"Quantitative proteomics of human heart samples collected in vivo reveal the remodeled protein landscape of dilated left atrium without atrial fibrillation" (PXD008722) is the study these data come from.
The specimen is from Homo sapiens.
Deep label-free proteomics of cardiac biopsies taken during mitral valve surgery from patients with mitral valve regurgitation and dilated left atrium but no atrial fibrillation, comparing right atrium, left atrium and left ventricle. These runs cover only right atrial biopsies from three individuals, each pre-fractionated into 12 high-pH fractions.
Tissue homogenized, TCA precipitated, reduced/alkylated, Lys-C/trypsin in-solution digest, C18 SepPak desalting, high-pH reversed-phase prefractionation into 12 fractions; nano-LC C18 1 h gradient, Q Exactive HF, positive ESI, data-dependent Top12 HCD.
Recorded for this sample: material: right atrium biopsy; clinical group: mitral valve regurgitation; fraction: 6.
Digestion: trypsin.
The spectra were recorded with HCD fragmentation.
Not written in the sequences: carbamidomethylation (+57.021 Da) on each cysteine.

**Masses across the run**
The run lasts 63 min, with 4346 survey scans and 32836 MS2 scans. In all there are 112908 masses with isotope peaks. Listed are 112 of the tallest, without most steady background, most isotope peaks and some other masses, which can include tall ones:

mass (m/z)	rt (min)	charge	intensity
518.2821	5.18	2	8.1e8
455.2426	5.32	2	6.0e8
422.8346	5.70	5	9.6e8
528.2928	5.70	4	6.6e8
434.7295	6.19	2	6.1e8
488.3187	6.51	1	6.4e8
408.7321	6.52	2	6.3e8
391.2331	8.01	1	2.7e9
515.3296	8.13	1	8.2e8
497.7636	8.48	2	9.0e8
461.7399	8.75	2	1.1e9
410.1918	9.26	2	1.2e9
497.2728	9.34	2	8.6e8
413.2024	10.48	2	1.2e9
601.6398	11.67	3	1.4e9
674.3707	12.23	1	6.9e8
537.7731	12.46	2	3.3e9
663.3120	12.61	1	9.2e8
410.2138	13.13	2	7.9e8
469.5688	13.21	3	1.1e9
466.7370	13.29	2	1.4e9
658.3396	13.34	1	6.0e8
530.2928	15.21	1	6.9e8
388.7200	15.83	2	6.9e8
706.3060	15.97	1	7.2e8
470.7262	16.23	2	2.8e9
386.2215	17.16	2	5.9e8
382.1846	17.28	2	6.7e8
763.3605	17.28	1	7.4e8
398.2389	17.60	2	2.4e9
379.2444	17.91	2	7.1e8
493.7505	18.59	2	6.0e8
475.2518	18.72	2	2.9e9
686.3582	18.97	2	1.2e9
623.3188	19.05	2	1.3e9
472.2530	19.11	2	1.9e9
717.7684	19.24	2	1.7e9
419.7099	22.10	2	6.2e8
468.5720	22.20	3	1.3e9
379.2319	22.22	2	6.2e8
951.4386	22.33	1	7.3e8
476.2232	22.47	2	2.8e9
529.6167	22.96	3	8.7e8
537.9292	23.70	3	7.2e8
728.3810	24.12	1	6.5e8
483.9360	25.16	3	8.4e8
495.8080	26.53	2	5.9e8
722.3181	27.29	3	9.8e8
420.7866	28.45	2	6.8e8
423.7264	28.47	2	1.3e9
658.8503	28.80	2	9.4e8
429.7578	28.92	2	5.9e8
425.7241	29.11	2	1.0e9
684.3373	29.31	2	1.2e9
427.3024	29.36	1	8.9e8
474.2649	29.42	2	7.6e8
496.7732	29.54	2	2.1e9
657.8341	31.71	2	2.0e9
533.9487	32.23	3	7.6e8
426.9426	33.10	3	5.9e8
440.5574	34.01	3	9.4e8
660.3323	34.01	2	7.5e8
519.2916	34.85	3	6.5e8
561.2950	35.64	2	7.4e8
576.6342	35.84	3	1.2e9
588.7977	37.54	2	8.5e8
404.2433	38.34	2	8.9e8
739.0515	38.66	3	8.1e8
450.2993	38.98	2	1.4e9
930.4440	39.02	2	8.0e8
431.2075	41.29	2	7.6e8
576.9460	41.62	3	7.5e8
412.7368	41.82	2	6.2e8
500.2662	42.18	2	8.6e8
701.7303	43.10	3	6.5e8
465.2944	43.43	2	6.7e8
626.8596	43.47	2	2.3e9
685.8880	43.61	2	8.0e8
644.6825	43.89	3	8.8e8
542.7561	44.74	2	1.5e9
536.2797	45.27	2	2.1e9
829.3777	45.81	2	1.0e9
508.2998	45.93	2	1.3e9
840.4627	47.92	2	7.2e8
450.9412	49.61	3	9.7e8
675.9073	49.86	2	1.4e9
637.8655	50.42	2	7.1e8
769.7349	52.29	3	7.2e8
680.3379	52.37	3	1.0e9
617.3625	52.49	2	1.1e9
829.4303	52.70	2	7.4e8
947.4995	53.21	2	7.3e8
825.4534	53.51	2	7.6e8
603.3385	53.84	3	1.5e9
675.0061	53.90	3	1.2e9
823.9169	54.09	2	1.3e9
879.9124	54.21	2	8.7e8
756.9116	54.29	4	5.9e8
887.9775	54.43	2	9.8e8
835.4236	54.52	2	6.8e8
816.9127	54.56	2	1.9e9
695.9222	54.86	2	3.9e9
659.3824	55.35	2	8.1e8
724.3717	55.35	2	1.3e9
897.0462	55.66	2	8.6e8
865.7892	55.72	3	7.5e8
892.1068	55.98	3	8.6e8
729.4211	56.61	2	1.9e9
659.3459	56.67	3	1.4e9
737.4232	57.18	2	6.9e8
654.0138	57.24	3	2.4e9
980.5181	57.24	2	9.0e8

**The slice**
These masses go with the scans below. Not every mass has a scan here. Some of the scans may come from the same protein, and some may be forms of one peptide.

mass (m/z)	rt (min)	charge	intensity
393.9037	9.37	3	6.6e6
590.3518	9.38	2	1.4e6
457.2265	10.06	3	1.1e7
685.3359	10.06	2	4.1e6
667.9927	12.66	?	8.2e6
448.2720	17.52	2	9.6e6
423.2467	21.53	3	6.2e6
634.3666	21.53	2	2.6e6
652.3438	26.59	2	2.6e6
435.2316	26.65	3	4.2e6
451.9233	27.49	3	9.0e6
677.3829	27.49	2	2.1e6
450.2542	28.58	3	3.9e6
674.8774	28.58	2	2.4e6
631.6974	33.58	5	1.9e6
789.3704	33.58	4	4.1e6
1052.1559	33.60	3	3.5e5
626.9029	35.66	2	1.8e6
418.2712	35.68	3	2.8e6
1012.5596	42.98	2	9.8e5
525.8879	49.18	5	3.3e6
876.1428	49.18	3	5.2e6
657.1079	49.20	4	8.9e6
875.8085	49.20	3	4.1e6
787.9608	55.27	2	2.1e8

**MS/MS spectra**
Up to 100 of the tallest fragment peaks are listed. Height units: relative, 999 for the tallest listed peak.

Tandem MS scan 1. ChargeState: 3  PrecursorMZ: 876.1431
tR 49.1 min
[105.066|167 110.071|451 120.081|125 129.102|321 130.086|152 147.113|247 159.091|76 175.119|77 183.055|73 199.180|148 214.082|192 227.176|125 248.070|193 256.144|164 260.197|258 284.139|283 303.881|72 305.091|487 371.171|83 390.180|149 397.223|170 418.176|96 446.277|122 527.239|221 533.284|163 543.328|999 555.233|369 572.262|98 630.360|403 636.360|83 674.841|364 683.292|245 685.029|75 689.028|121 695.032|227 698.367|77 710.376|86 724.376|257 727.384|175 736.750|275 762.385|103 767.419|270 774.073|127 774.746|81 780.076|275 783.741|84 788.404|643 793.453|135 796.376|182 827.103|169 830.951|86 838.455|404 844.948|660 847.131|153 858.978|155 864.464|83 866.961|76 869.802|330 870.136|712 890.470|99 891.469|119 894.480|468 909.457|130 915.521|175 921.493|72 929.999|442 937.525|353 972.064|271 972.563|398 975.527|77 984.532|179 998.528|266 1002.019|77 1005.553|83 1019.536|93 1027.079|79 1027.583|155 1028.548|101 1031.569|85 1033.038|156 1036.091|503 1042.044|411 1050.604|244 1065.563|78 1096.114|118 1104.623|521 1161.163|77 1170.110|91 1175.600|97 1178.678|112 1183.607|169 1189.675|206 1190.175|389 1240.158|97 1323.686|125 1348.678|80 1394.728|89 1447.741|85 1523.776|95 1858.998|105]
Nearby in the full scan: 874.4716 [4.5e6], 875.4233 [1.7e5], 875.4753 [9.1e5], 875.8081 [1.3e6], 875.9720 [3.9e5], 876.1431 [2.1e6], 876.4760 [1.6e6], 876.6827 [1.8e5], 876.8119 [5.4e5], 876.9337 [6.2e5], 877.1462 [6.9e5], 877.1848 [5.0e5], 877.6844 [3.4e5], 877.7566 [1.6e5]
Peak annotations: y1 at 147.113, y2 at 260.197, y3 at 446.277, y4 at 543.328, y5 at 630.360, y6 at 767.419, y7 at 838.455, y8 at 937.525, y9 at 1050.604, y15++ at 858.978, y16++ at 915.521, y17++ at 972.064, y18++ at 1036.091, y19++ at 1104.623, y20++ at 1161.163, y21++ at 1189.675, y21+++ at 793.453, b2 at 248.070, b3 at 305.091, b4 at 418.176, b5 at 555.233, b6 at 683.292, b7 at 796.376, b8 at 909.457, b9 at 1065.563, b9++ at 533.284, b12 at 1348.678, b12++ at 674.841, b13 at 1447.741, b13++ at 724.376, b14++ at 788.404, b15++ at 844.948, b16++ at 894.480, b17 at 1858.998, b17++ at 929.999, b18++ at 998.528, b19++ at 1042.044, b21++ at 1183.607, b22++ at 1240.158, y1-H2O at 129.102, y1-NH3 at 130.086, y18-H2O++ at 1027.079, y18-NH3++ at 1027.583, y19-NH3++ at 1096.114, b7-NH3++ at 390.180, b17-NH3++ at 921.493, b19-H2O++ at 1033.038, a5 at 527.239, parent-H2O+++ at 869.802, parent-NH3+++ at 870.136, LL-CO internal at 199.180, LL internal at 227.176, PW-CO internal at 256.144, PW internal at 284.139, SPW internal at 371.171, PWL internal at 397.223, immonium H at 110.071, immonium W at 159.091, y17++ 13C at 972.563, y21++ 13C at 1190.175
Hits:
1. SCGLHQLLRGPEVQLVAHSPWLK picked at isotope +1 - confident

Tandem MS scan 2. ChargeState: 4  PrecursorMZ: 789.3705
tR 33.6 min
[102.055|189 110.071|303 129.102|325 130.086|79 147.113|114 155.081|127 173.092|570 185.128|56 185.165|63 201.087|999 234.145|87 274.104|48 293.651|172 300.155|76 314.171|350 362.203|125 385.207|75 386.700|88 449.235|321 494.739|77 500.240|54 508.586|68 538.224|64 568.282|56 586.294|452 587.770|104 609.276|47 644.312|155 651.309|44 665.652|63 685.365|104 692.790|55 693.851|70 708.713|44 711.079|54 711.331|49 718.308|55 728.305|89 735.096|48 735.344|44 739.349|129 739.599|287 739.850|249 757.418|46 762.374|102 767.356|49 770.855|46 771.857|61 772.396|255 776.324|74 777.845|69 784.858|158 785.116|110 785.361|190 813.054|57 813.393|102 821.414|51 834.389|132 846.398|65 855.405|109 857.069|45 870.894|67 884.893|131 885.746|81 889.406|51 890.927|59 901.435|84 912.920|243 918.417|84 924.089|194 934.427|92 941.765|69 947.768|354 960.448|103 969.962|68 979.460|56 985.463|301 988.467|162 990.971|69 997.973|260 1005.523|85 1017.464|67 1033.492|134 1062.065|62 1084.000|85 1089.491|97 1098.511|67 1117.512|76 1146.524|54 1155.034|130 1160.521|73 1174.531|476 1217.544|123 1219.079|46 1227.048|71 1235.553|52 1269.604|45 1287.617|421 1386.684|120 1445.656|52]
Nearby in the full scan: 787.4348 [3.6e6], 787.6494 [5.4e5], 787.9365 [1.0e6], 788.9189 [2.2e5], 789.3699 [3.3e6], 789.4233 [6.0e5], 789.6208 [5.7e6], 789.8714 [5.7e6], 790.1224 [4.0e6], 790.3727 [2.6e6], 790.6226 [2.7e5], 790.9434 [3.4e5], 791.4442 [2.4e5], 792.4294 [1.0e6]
Peak annotations: y1 at 147.113, y2 at 234.145, y4 at 362.203, y5 at 449.235, y6 at 586.294, y6++ at 293.651, y7 at 685.365, y8 at 772.396, y8++ at 386.700, y9 at 901.435, y10 at 988.467, y10++ at 494.739, y11 at 1117.512, y12 at 1174.531, y12++ at 587.770, y13 at 1287.617, y13++ at 644.312, y14 at 1386.684, y14++ at 693.851, y15++ at 762.374, y15+++ at 508.586, y17++ at 855.405, y18++ at 912.920, y20++ at 997.973, y20+++ at 665.652, y21++ at 1033.492, y23++ at 1155.034, y24++ at 1219.079, y24+++ at 813.054, y26+++ at 885.746, y27+++ at 924.089, y28+++ at 947.768, y28++++ at 711.079, y29+++ at 985.463, y29++++ at 739.349, b2 at 201.087, b3 at 314.171, b4 at 385.207, b7 at 718.308, b8 at 846.398, b9 at 960.448, b10 at 1089.491, b11 at 1160.521, b12 at 1217.544, b12++ at 609.276, b14 at 1445.656, b17++ at 884.893, b18++ at 934.427, b19++ at 990.971, b21++ at 1084.000, b24++ at 1235.553, b25+++ at 857.069, y1-H2O at 129.102, y1-NH3 at 130.086, y6-H2O at 568.282, y13-H2O at 1269.604, y23-NH3++ at 1146.524, b24-NH3++ at 1227.048, a2 at 173.092, parent-NH3++++ at 785.116, LA internal at 185.128, ADS internal at 274.104, LAD internal at 300.155, immonium E at 102.055, immonium H at 110.071, y28++++ 13C at 711.331, y29++++ 13C at 739.599, y29++++ 13C2 at 739.850, parent-NH3++++ 13C at 785.361, y24+++ 13C at 813.393
Hits:
1. AELADSMKNEAGIDEGHVIGESESVHSGASK - confident

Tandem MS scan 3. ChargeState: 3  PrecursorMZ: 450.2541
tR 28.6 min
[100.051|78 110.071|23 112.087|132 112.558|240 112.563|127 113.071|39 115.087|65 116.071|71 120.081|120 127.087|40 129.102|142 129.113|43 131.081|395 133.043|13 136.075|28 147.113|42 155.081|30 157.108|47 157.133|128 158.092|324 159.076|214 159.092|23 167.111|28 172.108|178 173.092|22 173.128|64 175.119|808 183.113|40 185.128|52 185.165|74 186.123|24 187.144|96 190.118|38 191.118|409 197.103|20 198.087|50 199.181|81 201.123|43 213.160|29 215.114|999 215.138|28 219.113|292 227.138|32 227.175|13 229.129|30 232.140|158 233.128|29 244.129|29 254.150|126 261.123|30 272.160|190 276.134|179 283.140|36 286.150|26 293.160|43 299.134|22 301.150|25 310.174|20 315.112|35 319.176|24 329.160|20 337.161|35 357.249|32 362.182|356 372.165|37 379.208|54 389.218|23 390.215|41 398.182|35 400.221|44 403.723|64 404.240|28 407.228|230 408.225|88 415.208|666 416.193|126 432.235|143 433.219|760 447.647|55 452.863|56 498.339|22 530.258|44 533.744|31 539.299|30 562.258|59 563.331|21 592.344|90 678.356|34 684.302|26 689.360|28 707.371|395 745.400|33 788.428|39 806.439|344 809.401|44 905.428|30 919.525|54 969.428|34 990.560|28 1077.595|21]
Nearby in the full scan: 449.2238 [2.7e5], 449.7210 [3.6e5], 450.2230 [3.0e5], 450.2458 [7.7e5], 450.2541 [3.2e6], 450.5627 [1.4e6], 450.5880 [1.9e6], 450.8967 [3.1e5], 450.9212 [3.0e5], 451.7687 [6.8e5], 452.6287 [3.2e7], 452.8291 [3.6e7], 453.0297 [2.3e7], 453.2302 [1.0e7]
Peak annotations: y1 at 147.113, y2 at 310.174, y3 at 407.228, y5 at 592.344, y6 at 707.371, y7 at 806.439, y7++ at 403.723, y8 at 919.525, y9 at 990.560, y10 at 1077.595, y10++ at 539.299, b2 at 159.076, b3 at 272.160, y1-H2O at 129.102, y3-H2O at 389.218, b3-H2O at 254.150, a2 at 131.081, N(+0.98)GK internal at 301.150, VN(+0.98)GK internal at 400.221, immonium Y at 136.075
Hits:
1. SALSAIVN(+0.98)GKPYK - confident

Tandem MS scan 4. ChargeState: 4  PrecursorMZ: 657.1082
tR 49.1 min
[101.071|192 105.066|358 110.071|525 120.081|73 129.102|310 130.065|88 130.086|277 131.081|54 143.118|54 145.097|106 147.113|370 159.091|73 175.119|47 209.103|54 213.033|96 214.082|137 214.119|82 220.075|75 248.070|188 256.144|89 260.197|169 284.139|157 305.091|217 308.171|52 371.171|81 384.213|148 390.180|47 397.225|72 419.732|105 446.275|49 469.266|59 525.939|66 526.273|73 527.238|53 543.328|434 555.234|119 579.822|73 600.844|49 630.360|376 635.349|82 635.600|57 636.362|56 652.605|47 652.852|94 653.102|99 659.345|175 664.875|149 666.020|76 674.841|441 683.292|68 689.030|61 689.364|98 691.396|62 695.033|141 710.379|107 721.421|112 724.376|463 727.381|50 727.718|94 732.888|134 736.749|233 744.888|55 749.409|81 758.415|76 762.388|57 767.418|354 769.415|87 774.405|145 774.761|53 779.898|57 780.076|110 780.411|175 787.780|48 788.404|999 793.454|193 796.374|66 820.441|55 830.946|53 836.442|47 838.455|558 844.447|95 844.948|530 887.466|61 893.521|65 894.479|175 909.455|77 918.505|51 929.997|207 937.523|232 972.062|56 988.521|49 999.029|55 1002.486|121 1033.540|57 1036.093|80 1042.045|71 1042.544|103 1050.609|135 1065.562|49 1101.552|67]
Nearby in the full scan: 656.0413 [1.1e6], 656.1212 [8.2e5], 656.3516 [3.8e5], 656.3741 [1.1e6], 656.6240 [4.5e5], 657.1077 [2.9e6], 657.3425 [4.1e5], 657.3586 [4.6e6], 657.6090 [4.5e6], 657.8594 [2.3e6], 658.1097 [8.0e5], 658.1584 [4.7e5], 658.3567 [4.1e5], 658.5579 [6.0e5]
Peak annotations: y1 at 147.113, y2 at 260.197, y3 at 446.275, y4 at 543.328, y5 at 630.360, y6 at 767.418, y6++ at 384.213, y7 at 838.455, y7++ at 419.732, y8 at 937.523, y8++ at 469.266, y9 at 1050.609, y17++ at 972.062, y18++ at 1036.093, y19+++ at 736.749, y21+++ at 793.454, y22++++ at 635.349, b2 at 248.070, b3 at 305.091, b5 at 555.234, b6 at 683.292, b7 at 796.374, b8 at 909.455, b9 at 1065.562, b12++ at 674.841, b13++ at 724.376, b14++ at 788.404, b14+++ at 525.939, b15++ at 844.948, b16++ at 894.479, b17++ at 929.997, b18+++ at 666.020, b19++ at 1042.045, b19+++ at 695.033, b20+++ at 727.381, y1-H2O at 129.102, y1-NH3 at 130.086, y6-H2O at 749.409, y7-H2O at 820.441, b7-NH3++ at 390.180, b14-NH3++ at 779.898, b19-NH3++ at 1033.540, a2 at 220.075, a5 at 527.238, parent-H2O++++ at 652.605, parent-NH3++++ at 652.852, AH internal at 209.103, PW-CO internal at 256.144, PW internal at 284.139, GLH internal at 308.171, SPW internal at 371.171, PWL internal at 397.225, immonium Q at 101.071, immonium H at 110.071, immonium W at 159.091, b14+++ 13C at 526.273, y22++++ 13C at 635.600, parent-NH3++++ 13C at 653.102, b20+++ 13C at 727.718, b19++ 13C at 1042.544
Hits:
1. SCGLHQLLRGPEVQLVAHSPWLK - confident

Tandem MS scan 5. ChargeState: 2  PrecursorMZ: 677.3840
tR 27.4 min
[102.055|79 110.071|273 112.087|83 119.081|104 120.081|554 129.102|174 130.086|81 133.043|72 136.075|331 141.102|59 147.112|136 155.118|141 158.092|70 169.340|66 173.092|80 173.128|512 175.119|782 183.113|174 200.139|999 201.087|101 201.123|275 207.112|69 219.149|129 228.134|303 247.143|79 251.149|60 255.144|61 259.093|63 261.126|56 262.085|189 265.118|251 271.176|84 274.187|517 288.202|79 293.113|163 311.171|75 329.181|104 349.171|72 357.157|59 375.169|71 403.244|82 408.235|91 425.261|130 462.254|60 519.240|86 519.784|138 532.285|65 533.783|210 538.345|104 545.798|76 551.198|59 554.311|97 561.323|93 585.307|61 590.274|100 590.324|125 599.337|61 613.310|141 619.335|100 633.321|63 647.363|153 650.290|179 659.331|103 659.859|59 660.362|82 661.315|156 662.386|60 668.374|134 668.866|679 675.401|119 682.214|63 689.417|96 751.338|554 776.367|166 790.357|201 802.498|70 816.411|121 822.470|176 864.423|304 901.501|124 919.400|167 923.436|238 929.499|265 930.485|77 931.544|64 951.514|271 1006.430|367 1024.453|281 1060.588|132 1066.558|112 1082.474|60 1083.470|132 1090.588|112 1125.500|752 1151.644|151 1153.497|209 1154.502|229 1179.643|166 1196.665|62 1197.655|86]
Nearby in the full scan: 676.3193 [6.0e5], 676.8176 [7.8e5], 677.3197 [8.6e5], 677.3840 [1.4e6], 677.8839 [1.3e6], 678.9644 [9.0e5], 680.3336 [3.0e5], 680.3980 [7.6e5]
Peak annotations: y1 at 175.119, y2 at 288.202, y3 at 425.261, y4 at 538.345, y5 at 675.401, y6 at 822.470, y7 at 951.514, y8++ at 554.311, b2 at 247.143, b3 at 403.244, b4 at 532.285, b6 at 816.411, b7 at 929.499, b8 at 1066.558, b8++ at 533.783, b9 at 1179.643, b9++ at 590.324, y1-NH3 at 158.092, y2-NH3 at 271.176, y3-NH3 at 408.235, y8-NH3 at 1090.588, y8-NH3++ at 545.798, y9-NH3++ at 619.335, a2 at 219.149, a7 at 901.501, a9 at 1151.644, parent-H2O++ at 668.374, parent-NH3++ at 668.866, immonium E at 102.055, immonium H at 110.071, immonium R-NH3 at 112.087, immonium F at 120.081
Hits:
1. VFREFHLHLR - confident
Probable second peptide in the scan: YEEEIKVLSDK [z=2] - y1 at 147.112, b2 at 293.113, y3 at 349.171, y4 at 462.254, b4 at 551.198, y5 at 561.323, y6 at 689.417, y7 at 802.498, y8 at 931.544, y9 at 1060.588

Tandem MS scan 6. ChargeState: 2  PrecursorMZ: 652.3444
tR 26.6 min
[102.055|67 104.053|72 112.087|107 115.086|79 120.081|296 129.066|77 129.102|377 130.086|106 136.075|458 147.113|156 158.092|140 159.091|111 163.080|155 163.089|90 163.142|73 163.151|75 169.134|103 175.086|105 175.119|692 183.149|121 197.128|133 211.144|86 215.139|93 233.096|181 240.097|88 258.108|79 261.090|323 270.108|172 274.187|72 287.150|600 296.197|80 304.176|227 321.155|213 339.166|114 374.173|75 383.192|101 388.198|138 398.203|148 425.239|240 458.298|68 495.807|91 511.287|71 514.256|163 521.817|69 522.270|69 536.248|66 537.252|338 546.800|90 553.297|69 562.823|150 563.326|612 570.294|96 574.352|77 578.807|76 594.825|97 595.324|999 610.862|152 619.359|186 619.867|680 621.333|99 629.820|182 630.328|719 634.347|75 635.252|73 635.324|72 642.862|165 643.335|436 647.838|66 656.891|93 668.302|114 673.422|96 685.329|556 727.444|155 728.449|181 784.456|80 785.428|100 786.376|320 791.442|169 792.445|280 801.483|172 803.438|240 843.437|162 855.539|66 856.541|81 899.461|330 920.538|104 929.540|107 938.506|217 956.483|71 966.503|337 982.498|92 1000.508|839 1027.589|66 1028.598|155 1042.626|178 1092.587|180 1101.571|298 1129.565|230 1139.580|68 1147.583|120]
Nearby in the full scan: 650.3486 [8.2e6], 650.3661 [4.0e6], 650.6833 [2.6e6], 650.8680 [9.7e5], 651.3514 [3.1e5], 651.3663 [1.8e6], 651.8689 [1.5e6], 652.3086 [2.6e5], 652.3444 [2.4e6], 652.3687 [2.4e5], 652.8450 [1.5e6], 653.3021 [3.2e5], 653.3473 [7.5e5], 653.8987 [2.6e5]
Peak annotations: y1 at 175.119, y5 at 685.329, y6 at 786.376, y7 at 899.461, y8 at 1000.508, y9++ at 578.807, b2 at 304.176, b5 at 619.359, b7 at 803.438, b8 at 966.503, b9 at 1129.565, y1-NH3 at 158.092, y2-NH3 at 321.155, y5-NH3 at 668.302, y8-H2O at 982.498, y9-NH3 at 1139.580, y9-NH3++ at 570.294, b2-NH3 at 287.150, b3-NH3 at 388.198, b7-H2O at 785.428, a8 at 938.506, a9 at 1101.571, parent-H2O++ at 643.335, immonium R-NH3 at 112.087, immonium F at 120.081, immonium Y at 136.075
Hits:
1. FRTLTPSYYR - confident

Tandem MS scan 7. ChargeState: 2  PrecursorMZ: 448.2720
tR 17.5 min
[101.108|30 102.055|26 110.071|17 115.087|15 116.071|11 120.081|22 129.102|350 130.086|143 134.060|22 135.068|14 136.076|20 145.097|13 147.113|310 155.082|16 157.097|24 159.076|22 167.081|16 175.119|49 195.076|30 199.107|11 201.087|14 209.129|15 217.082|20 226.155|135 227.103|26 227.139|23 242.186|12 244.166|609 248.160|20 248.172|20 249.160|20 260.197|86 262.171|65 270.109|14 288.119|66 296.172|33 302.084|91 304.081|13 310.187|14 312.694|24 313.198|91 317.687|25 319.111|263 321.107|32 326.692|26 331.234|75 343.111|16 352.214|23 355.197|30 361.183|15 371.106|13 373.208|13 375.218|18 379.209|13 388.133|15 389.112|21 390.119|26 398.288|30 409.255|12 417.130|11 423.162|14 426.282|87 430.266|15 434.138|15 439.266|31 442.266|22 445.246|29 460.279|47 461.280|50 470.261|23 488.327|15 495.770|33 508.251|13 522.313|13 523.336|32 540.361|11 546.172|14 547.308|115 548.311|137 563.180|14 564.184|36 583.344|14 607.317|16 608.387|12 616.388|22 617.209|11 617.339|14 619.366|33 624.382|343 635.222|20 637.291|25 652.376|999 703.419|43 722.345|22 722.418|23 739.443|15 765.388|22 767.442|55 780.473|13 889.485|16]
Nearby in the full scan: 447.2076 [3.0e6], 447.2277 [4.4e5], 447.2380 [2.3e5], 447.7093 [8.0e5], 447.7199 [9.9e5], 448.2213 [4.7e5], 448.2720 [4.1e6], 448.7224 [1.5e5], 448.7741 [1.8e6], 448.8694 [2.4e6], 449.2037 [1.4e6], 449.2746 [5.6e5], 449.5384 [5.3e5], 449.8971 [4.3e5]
Peak annotations: y1 at 147.113, y2 at 244.166, y3 at 373.208, y4 at 470.261, y5 at 583.344, y6 at 739.443, b2 at 157.097, b3 at 313.198, b4 at 426.282, b5 at 523.336, b5++ at 262.171, b6 at 652.376, b6++ at 326.692, b7++ at 375.218, y1-NH3 at 130.086, y2-H2O at 226.155, y2-NH3 at 227.139, y3-H2O at 355.197, y6-NH3 at 722.418, b3-NH3 at 296.172, b4-NH3 at 409.255, b6-H2O++ at 317.687, a2 at 129.102, a4 at 398.288, a6 at 624.382, parent-H2O++ at 439.266, PE-CO internal at 199.107, PE internal at 227.103, immonium K at 101.108, immonium E at 102.055
Hits:
1. GVRLPEPK - confident
Probable second peptide in the scan: ATDFVADR [z=2] - y1 at 175.119, b3 at 288.119, y3 at 361.183, y5 at 607.317, y6 at 722.345

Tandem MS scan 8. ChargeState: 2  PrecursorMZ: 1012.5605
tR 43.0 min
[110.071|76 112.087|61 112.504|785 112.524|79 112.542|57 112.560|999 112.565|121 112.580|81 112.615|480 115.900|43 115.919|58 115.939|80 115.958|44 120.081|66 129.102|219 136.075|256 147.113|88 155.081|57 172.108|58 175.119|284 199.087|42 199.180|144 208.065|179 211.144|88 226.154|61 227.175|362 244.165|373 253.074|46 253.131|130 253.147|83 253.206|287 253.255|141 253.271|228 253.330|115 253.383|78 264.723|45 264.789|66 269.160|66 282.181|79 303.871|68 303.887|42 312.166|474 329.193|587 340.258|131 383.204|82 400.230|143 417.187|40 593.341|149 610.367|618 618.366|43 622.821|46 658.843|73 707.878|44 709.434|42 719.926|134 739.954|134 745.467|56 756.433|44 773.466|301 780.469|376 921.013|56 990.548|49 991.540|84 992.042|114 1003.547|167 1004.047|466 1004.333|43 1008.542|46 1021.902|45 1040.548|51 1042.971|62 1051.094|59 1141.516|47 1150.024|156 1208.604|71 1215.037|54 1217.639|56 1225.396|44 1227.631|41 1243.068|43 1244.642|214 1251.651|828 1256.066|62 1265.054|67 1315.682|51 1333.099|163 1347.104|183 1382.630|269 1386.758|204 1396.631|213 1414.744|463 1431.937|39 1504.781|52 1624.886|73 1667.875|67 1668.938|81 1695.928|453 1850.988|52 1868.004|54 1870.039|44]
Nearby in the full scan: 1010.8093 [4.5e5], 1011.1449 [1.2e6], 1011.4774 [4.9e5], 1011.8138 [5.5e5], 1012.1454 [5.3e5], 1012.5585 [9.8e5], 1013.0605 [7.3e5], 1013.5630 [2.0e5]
Peak annotations: y1 at 175.119, y3 at 329.193, y4 at 400.230, y6 at 610.367, y7 at 709.434, y8 at 780.469, y10 at 1040.548, y12 at 1251.651, b2 at 227.175, b3 at 340.258, b6 at 773.466, b10 at 1244.642, b10++ at 622.821, b11 at 1315.682, b12 at 1414.744, b12++ at 707.878, b14 at 1624.886, b15 at 1695.928, y3-NH3 at 312.166, y4-NH3 at 383.204, y6-NH3 at 593.341, y14-NH3 at 1504.781, b6-NH3 at 756.433, a2 at 199.180, a6 at 745.467, a12 at 1386.758, parent-H2O++ at 1003.547, parent-NH3++ at 1004.047, PG internal at 155.081, PL internal at 211.144, PLA internal at 282.181, immonium R-NH3 at 112.087, immonium Y at 136.075
Hits:
1. ILIYNRPNMEAVPLAPGR - confident

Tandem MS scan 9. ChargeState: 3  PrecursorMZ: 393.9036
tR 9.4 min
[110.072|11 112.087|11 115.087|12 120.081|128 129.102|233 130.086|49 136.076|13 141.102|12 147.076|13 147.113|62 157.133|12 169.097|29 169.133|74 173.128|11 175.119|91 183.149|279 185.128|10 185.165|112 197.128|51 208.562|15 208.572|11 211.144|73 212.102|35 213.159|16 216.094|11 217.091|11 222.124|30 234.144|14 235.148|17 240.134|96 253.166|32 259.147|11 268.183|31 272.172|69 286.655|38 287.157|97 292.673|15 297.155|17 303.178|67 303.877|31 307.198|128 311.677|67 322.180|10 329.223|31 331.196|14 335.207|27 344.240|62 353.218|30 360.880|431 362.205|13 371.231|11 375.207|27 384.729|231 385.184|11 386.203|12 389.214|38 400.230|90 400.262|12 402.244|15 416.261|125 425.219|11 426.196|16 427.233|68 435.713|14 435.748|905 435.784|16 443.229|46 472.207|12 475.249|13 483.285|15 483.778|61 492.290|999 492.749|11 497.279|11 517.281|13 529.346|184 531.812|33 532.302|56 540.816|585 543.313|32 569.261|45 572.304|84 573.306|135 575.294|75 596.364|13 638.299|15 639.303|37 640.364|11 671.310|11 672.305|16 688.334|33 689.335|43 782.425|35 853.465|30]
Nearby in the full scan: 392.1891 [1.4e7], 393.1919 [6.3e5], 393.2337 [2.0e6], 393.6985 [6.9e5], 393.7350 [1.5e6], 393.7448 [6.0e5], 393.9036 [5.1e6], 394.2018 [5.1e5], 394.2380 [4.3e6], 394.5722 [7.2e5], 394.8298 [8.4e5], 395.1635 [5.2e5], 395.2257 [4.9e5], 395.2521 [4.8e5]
Peak annotations: y1 at 175.119, y2 at 272.172, y3 at 400.262, y5++ at 307.198, y7++ at 400.230, y8++ at 435.748, y9++ at 492.290, y10++ at 540.816, y10+++ at 360.880, b2 at 197.128, y5-NH3 at 596.364, y7-NH3 at 782.425, y8-NH3 at 853.465, y8-NH3++ at 427.233, y9-H2O++ at 483.285, y9-NH3++ at 483.778, y10-H2O++ at 531.812, y10-NH3++ at 532.302, a2 at 169.133, LA-CO internal at 157.133, PL-CO internal at 183.149, LA internal at 185.128, PL internal at 211.144, immonium R-NH3 at 112.087
Hits:
1. VPLAGEGRKPR - confident

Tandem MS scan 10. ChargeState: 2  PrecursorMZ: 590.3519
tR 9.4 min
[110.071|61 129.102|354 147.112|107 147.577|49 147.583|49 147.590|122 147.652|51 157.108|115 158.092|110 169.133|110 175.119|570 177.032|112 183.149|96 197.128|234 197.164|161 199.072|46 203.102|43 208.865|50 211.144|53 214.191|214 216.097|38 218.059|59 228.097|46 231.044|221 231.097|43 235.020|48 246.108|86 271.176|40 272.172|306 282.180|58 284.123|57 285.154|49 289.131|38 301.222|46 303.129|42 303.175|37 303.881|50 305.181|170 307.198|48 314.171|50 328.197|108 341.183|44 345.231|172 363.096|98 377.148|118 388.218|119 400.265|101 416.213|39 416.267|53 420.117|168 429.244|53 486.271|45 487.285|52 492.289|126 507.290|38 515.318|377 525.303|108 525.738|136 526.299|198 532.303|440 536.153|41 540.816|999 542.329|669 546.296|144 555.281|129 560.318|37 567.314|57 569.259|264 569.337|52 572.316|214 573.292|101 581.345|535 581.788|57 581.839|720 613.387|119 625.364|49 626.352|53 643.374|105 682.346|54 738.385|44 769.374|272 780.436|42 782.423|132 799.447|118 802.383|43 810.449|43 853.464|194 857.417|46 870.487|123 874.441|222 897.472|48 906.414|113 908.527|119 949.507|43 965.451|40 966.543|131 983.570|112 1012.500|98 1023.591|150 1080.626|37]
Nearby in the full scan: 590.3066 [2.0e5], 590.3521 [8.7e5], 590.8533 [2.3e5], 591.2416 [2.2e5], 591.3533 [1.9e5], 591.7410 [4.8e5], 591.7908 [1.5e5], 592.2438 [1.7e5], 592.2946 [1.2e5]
The same neutral mass as scan 9, in a different charge state and at about the same time. The peaks in common include scan 9's b2, y1, y2, y3, y5++, y9++ and y10++.
Peak annotations: y1 at 175.119, y2 at 272.172, y3 at 400.265, y5 at 613.387, y5++ at 307.198, y7 at 799.447, y8 at 870.487, y9 at 983.570, y9++ at 492.289, y10 at 1080.626, y10++ at 540.816, b2 at 197.128, b6 at 567.314, b8 at 780.436, b9 at 908.527, y1-H2O at 157.108, y1-NH3 at 158.092, y7-NH3 at 782.423, y8-NH3 at 853.464, y9-NH3 at 966.543, y10-NH3++ at 532.303, a2 at 169.133, parent-H2O++ at 581.345, parent-NH3++ at 581.839, PL-CO internal at 183.149, PL internal at 211.144, PLA internal at 282.180
Hits:
1. VPLAGEGRKPR - confident

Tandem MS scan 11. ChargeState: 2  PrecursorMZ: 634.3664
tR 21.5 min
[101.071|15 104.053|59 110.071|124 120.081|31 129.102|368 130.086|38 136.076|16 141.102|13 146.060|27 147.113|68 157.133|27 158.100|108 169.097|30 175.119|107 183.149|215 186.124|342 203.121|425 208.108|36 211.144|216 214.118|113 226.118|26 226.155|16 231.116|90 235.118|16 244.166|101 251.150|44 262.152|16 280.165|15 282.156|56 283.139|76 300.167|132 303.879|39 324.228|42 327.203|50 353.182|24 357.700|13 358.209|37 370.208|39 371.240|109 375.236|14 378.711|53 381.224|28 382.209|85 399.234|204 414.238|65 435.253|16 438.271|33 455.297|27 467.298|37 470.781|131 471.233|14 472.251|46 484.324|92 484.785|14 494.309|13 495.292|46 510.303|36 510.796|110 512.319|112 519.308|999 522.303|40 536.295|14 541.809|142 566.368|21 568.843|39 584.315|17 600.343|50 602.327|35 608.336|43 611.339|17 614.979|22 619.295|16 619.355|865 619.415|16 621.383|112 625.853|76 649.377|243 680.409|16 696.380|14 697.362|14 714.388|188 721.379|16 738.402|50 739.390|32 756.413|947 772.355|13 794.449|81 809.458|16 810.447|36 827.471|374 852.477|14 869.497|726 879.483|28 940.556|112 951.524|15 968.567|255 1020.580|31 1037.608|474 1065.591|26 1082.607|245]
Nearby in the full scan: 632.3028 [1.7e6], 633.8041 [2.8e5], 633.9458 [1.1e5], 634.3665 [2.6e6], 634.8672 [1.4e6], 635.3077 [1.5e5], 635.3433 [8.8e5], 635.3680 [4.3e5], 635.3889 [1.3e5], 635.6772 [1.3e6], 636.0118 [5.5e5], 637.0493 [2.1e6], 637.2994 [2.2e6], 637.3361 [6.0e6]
Peak annotations: y1 at 175.119, y2 at 262.152, y3 at 375.236, y4 at 522.303, y5 at 619.355, y6 at 756.413, y6++ at 378.711, y7 at 869.497, y7++ at 435.253, y8 at 968.567, y8++ at 484.785, y9 at 1082.607, y9++ at 541.809, b2 at 186.124, b3 at 300.167, b4 at 399.234, b5 at 512.319, b6 at 649.377, y3-NH3 at 358.209, y5-NH3 at 602.327, y6-H2O at 738.402, y6-NH3 at 739.390, y7-NH3 at 852.477, y9-NH3 at 1065.591, b2-NH3 at 169.097, b3-H2O at 282.156, b3-NH3 at 283.139, b4-H2O at 381.224, b4-NH3 at 382.209, b5-H2O at 494.309, b5-NH3 at 495.292, a4 at 371.240, a5 at 484.324, a6 at 621.383, parent-NH3++ at 625.853, NV internal at 214.118, HP internal at 235.118, IH internal at 251.150, NVI internal at 327.203, KNVI internal at 455.297, immonium H at 110.071, immonium F at 120.081
Hits:
1. GKNVIHPFLSR - confident

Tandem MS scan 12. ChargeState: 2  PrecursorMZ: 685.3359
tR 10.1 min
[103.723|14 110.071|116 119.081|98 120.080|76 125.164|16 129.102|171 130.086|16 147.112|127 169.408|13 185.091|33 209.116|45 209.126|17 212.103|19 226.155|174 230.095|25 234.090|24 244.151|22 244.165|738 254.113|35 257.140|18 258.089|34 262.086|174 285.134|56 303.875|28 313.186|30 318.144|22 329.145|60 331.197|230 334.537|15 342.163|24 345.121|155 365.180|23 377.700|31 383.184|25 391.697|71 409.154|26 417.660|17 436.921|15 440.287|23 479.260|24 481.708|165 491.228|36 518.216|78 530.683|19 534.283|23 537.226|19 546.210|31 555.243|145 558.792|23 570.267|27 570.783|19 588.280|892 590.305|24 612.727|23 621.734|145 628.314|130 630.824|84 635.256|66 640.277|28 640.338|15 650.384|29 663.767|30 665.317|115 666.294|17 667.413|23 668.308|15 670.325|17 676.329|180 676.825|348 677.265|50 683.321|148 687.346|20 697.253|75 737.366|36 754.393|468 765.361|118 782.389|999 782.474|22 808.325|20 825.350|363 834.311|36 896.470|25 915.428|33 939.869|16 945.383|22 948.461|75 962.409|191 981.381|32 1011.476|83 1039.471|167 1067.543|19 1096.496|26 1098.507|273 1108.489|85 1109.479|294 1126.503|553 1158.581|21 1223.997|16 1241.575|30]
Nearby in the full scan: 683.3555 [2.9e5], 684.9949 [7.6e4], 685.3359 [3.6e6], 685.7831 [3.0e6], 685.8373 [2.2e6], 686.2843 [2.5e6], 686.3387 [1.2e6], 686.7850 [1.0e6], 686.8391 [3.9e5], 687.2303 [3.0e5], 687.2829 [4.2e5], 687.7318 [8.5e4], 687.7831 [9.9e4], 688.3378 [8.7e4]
Peak annotations: y1 at 147.112, y2 at 244.165, y3 at 331.197, y4 at 491.228, y5 at 588.280, y6 at 687.346, y8 at 915.428, y11++ at 628.314, b2 at 212.103, b6 at 683.321, b6++ at 342.163, b7 at 782.389, b7++ at 391.697, b9 at 1039.471, b10 at 1126.503, y1-H2O at 129.102, y1-NH3 at 130.086, y2-H2O at 226.155, y3-H2O at 313.186, y5-H2O at 570.267, y6-NH3 at 670.325, y10-H2O++ at 570.783, b6-NH3 at 666.294, b7-NH3 at 765.361, b7-NH3++ at 383.184, b10-H2O at 1108.489, b10-NH3 at 1109.479, b10-NH3++ at 555.243, a7 at 754.393, a9 at 1011.476, a10 at 1098.507, parent-H2O++ at 676.329, parent-NH3++ at 676.825, PS internal at 185.091, PC-CO internal at 230.095, PC internal at 258.089, PCS internal at 345.121
Hits:
1. NPSRNNVPCSPK - confident

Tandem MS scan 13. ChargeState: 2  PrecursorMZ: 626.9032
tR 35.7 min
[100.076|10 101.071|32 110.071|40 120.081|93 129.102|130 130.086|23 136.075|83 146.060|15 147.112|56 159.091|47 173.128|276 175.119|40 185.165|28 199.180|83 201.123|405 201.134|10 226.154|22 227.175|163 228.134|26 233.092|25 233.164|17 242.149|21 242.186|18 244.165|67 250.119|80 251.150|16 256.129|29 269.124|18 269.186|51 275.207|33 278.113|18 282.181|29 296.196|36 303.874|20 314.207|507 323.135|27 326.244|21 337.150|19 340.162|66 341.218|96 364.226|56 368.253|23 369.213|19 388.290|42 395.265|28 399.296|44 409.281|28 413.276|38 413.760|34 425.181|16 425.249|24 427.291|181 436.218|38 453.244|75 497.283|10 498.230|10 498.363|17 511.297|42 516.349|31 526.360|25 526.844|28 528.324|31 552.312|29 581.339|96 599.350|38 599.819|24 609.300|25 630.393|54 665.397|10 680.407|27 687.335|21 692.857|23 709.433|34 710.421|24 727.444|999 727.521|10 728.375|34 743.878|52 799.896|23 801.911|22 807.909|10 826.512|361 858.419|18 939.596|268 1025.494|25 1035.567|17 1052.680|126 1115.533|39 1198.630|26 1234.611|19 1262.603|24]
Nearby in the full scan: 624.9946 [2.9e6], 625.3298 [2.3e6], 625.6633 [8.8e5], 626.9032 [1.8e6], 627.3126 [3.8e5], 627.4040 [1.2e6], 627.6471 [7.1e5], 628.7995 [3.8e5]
Peak annotations: y1 at 147.112, y2 at 275.207, y3 at 388.290, y5 at 516.349, y6 at 630.393, y7 at 727.444, y7++ at 364.226, y8 at 826.512, y8++ at 413.760, y9 at 939.596, y10 at 1052.680, y10++ at 526.844, b2 at 201.123, b3 at 314.207, b4 at 427.291, b5 at 526.360, y1-H2O at 129.102, y1-NH3 at 130.086, y7-NH3 at 710.421, b3-H2O at 296.196, b4-H2O at 409.281, a2 at 173.128, a4 at 399.296, a5 at 498.363, LL-CO internal at 199.180, LL internal at 227.175, GAL internal at 242.149, LK internal at 242.186, PNG internal at 269.124, LLV internal at 326.244, PNGA internal at 340.162, PNGAL internal at 453.244, PNGALK internal at 581.339
Hits:
1. SLLLVPNGALKK - confident

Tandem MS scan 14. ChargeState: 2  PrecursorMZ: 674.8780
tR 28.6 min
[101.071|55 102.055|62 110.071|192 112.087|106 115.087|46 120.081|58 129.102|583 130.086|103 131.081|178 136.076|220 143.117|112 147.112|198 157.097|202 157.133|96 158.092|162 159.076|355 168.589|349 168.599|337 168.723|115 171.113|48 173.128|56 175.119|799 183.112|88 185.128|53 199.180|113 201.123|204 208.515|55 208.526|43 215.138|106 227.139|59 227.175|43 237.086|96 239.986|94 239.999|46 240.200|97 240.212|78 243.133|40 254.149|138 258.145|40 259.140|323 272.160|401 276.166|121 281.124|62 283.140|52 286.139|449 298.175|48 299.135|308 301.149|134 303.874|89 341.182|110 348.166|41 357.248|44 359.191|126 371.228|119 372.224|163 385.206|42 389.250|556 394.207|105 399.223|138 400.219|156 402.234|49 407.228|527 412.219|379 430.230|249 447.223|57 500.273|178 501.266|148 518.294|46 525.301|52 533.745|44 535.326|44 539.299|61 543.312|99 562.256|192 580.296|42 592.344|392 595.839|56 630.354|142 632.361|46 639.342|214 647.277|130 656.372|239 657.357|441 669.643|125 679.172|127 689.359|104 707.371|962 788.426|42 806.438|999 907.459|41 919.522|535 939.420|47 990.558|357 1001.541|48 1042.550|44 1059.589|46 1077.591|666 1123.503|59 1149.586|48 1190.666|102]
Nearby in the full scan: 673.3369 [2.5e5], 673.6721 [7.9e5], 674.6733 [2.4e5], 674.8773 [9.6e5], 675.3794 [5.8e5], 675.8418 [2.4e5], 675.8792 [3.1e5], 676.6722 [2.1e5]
The same neutral mass as scan 3, at another charge and at about the same time. Recurring here: that scan's y3, y5, y6, y7, y8, y9, y10 and y10++.
Peak annotations: y1 at 147.112, y3 at 407.228, y4 at 535.326, y5 at 592.344, y6 at 707.371, y7 at 806.438, y8 at 919.522, y9 at 990.558, y10 at 1077.591, y10++ at 539.299, y11 at 1190.666, y11++ at 595.839, b2 at 159.076, b3 at 272.160, b4 at 359.191, b5 at 430.230, b6 at 543.312, y1-H2O at 129.102, y1-NH3 at 130.086, y4-NH3 at 518.294, y10-H2O at 1059.589, b3-H2O at 254.149, b4-H2O at 341.182, b5-H2O at 412.219, b6-H2O at 525.301, a2 at 131.081, a5 at 402.234, AL-CO internal at 157.133, LS-CO internal at 173.128, LS-H2O internal at 183.112, AL internal at 185.128, LS internal at 201.123, N(+0.98)GK internal at 301.149, SAIV internal at 371.228, IVN(+0.98)G internal at 385.206, AIVN(+0.98) internal at 399.223, VN(+0.98)GK internal at 400.219, immonium Y at 136.076
Hits:
1. SALSAIVN(+0.98)GKPYK - confident

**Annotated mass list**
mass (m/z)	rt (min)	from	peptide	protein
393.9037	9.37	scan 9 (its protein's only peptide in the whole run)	VPLAGEGRKPR	MRPL9 (rests on one peptide)
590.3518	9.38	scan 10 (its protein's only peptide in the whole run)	VPLAGEGRKPR	MRPL9 (rests on one peptide)
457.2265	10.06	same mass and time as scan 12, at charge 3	NPSRNNVPCSPK	C4B (or a close relative)
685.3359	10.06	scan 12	NPSRNNVPCSPK	C4B (or a close relative)
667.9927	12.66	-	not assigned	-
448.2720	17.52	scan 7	GVRLPEPK	MAP4
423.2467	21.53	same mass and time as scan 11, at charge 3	GKNVIHPFLSR	VARS1
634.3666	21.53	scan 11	GKNVIHPFLSR	VARS1
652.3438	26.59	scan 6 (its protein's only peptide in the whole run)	FRTLTPSYYR	RAB18 (rests on one peptide)
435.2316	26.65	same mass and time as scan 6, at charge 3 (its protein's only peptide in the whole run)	FRTLTPSYYR	RAB18 (rests on one peptide)
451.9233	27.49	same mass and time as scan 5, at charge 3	VFREFHLHLR	C4B (or a close relative)
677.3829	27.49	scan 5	VFREFHLHLR	C4B (or a close relative)
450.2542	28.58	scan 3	SALSAIVN(+0.98)GKPYK	ACSS3
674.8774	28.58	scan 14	SALSAIVN(+0.98)GKPYK	ACSS3
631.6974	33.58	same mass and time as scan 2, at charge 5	AELADSMKNEAGIDEGHVIGESESVHSGASK	MAP4
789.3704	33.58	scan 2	AELADSMKNEAGIDEGHVIGESESVHSGASK	MAP4
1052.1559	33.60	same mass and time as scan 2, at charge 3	AELADSMKNEAGIDEGHVIGESESVHSGASK	MAP4
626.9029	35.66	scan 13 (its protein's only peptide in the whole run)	SLLLVPNGALKK	COMMD7 (rests on one peptide)
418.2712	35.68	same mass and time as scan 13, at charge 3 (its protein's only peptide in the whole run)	SLLLVPNGALKK	COMMD7 (rests on one peptide)
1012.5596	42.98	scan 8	ILIYNRPNMEAVPLAPGR	ACSS3
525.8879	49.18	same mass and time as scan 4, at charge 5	SCGLHQLLRGPEVQLVAHSPWLK	C4B (or a close relative)
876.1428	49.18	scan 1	SCGLHQLLRGPEVQLVAHSPWLK picked at isotope +1	C4B (or a close relative)
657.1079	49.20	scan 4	SCGLHQLLRGPEVQLVAHSPWLK	C4B (or a close relative)
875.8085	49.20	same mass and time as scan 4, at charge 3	SCGLHQLLRGPEVQLVAHSPWLK	C4B (or a close relative)
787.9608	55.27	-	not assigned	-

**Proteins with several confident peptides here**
- Scans 1, 4, 5 and 12: 3 peptides of Complement C4-B (C4B, P0C0L5). These scans cover residues 60-71, 96-118 and 829-838 of its 1744 residues. Each could also come from a close relative.
- Scans 2 and 7: 2 peptides of Isoform 4 of Microtubule-associated protein 4 (MAP4, P27816-4). These scans cover residues 138-168 and 327-334 of its 872 residues.
- Scans 3, 8 and 14: 2 peptides of Acyl-CoA synthetase short-chain family member 3, mitochondrial (ACSS3, Q9H6R3). These scans cover residues 252-269 and 653-665 of its 686 residues.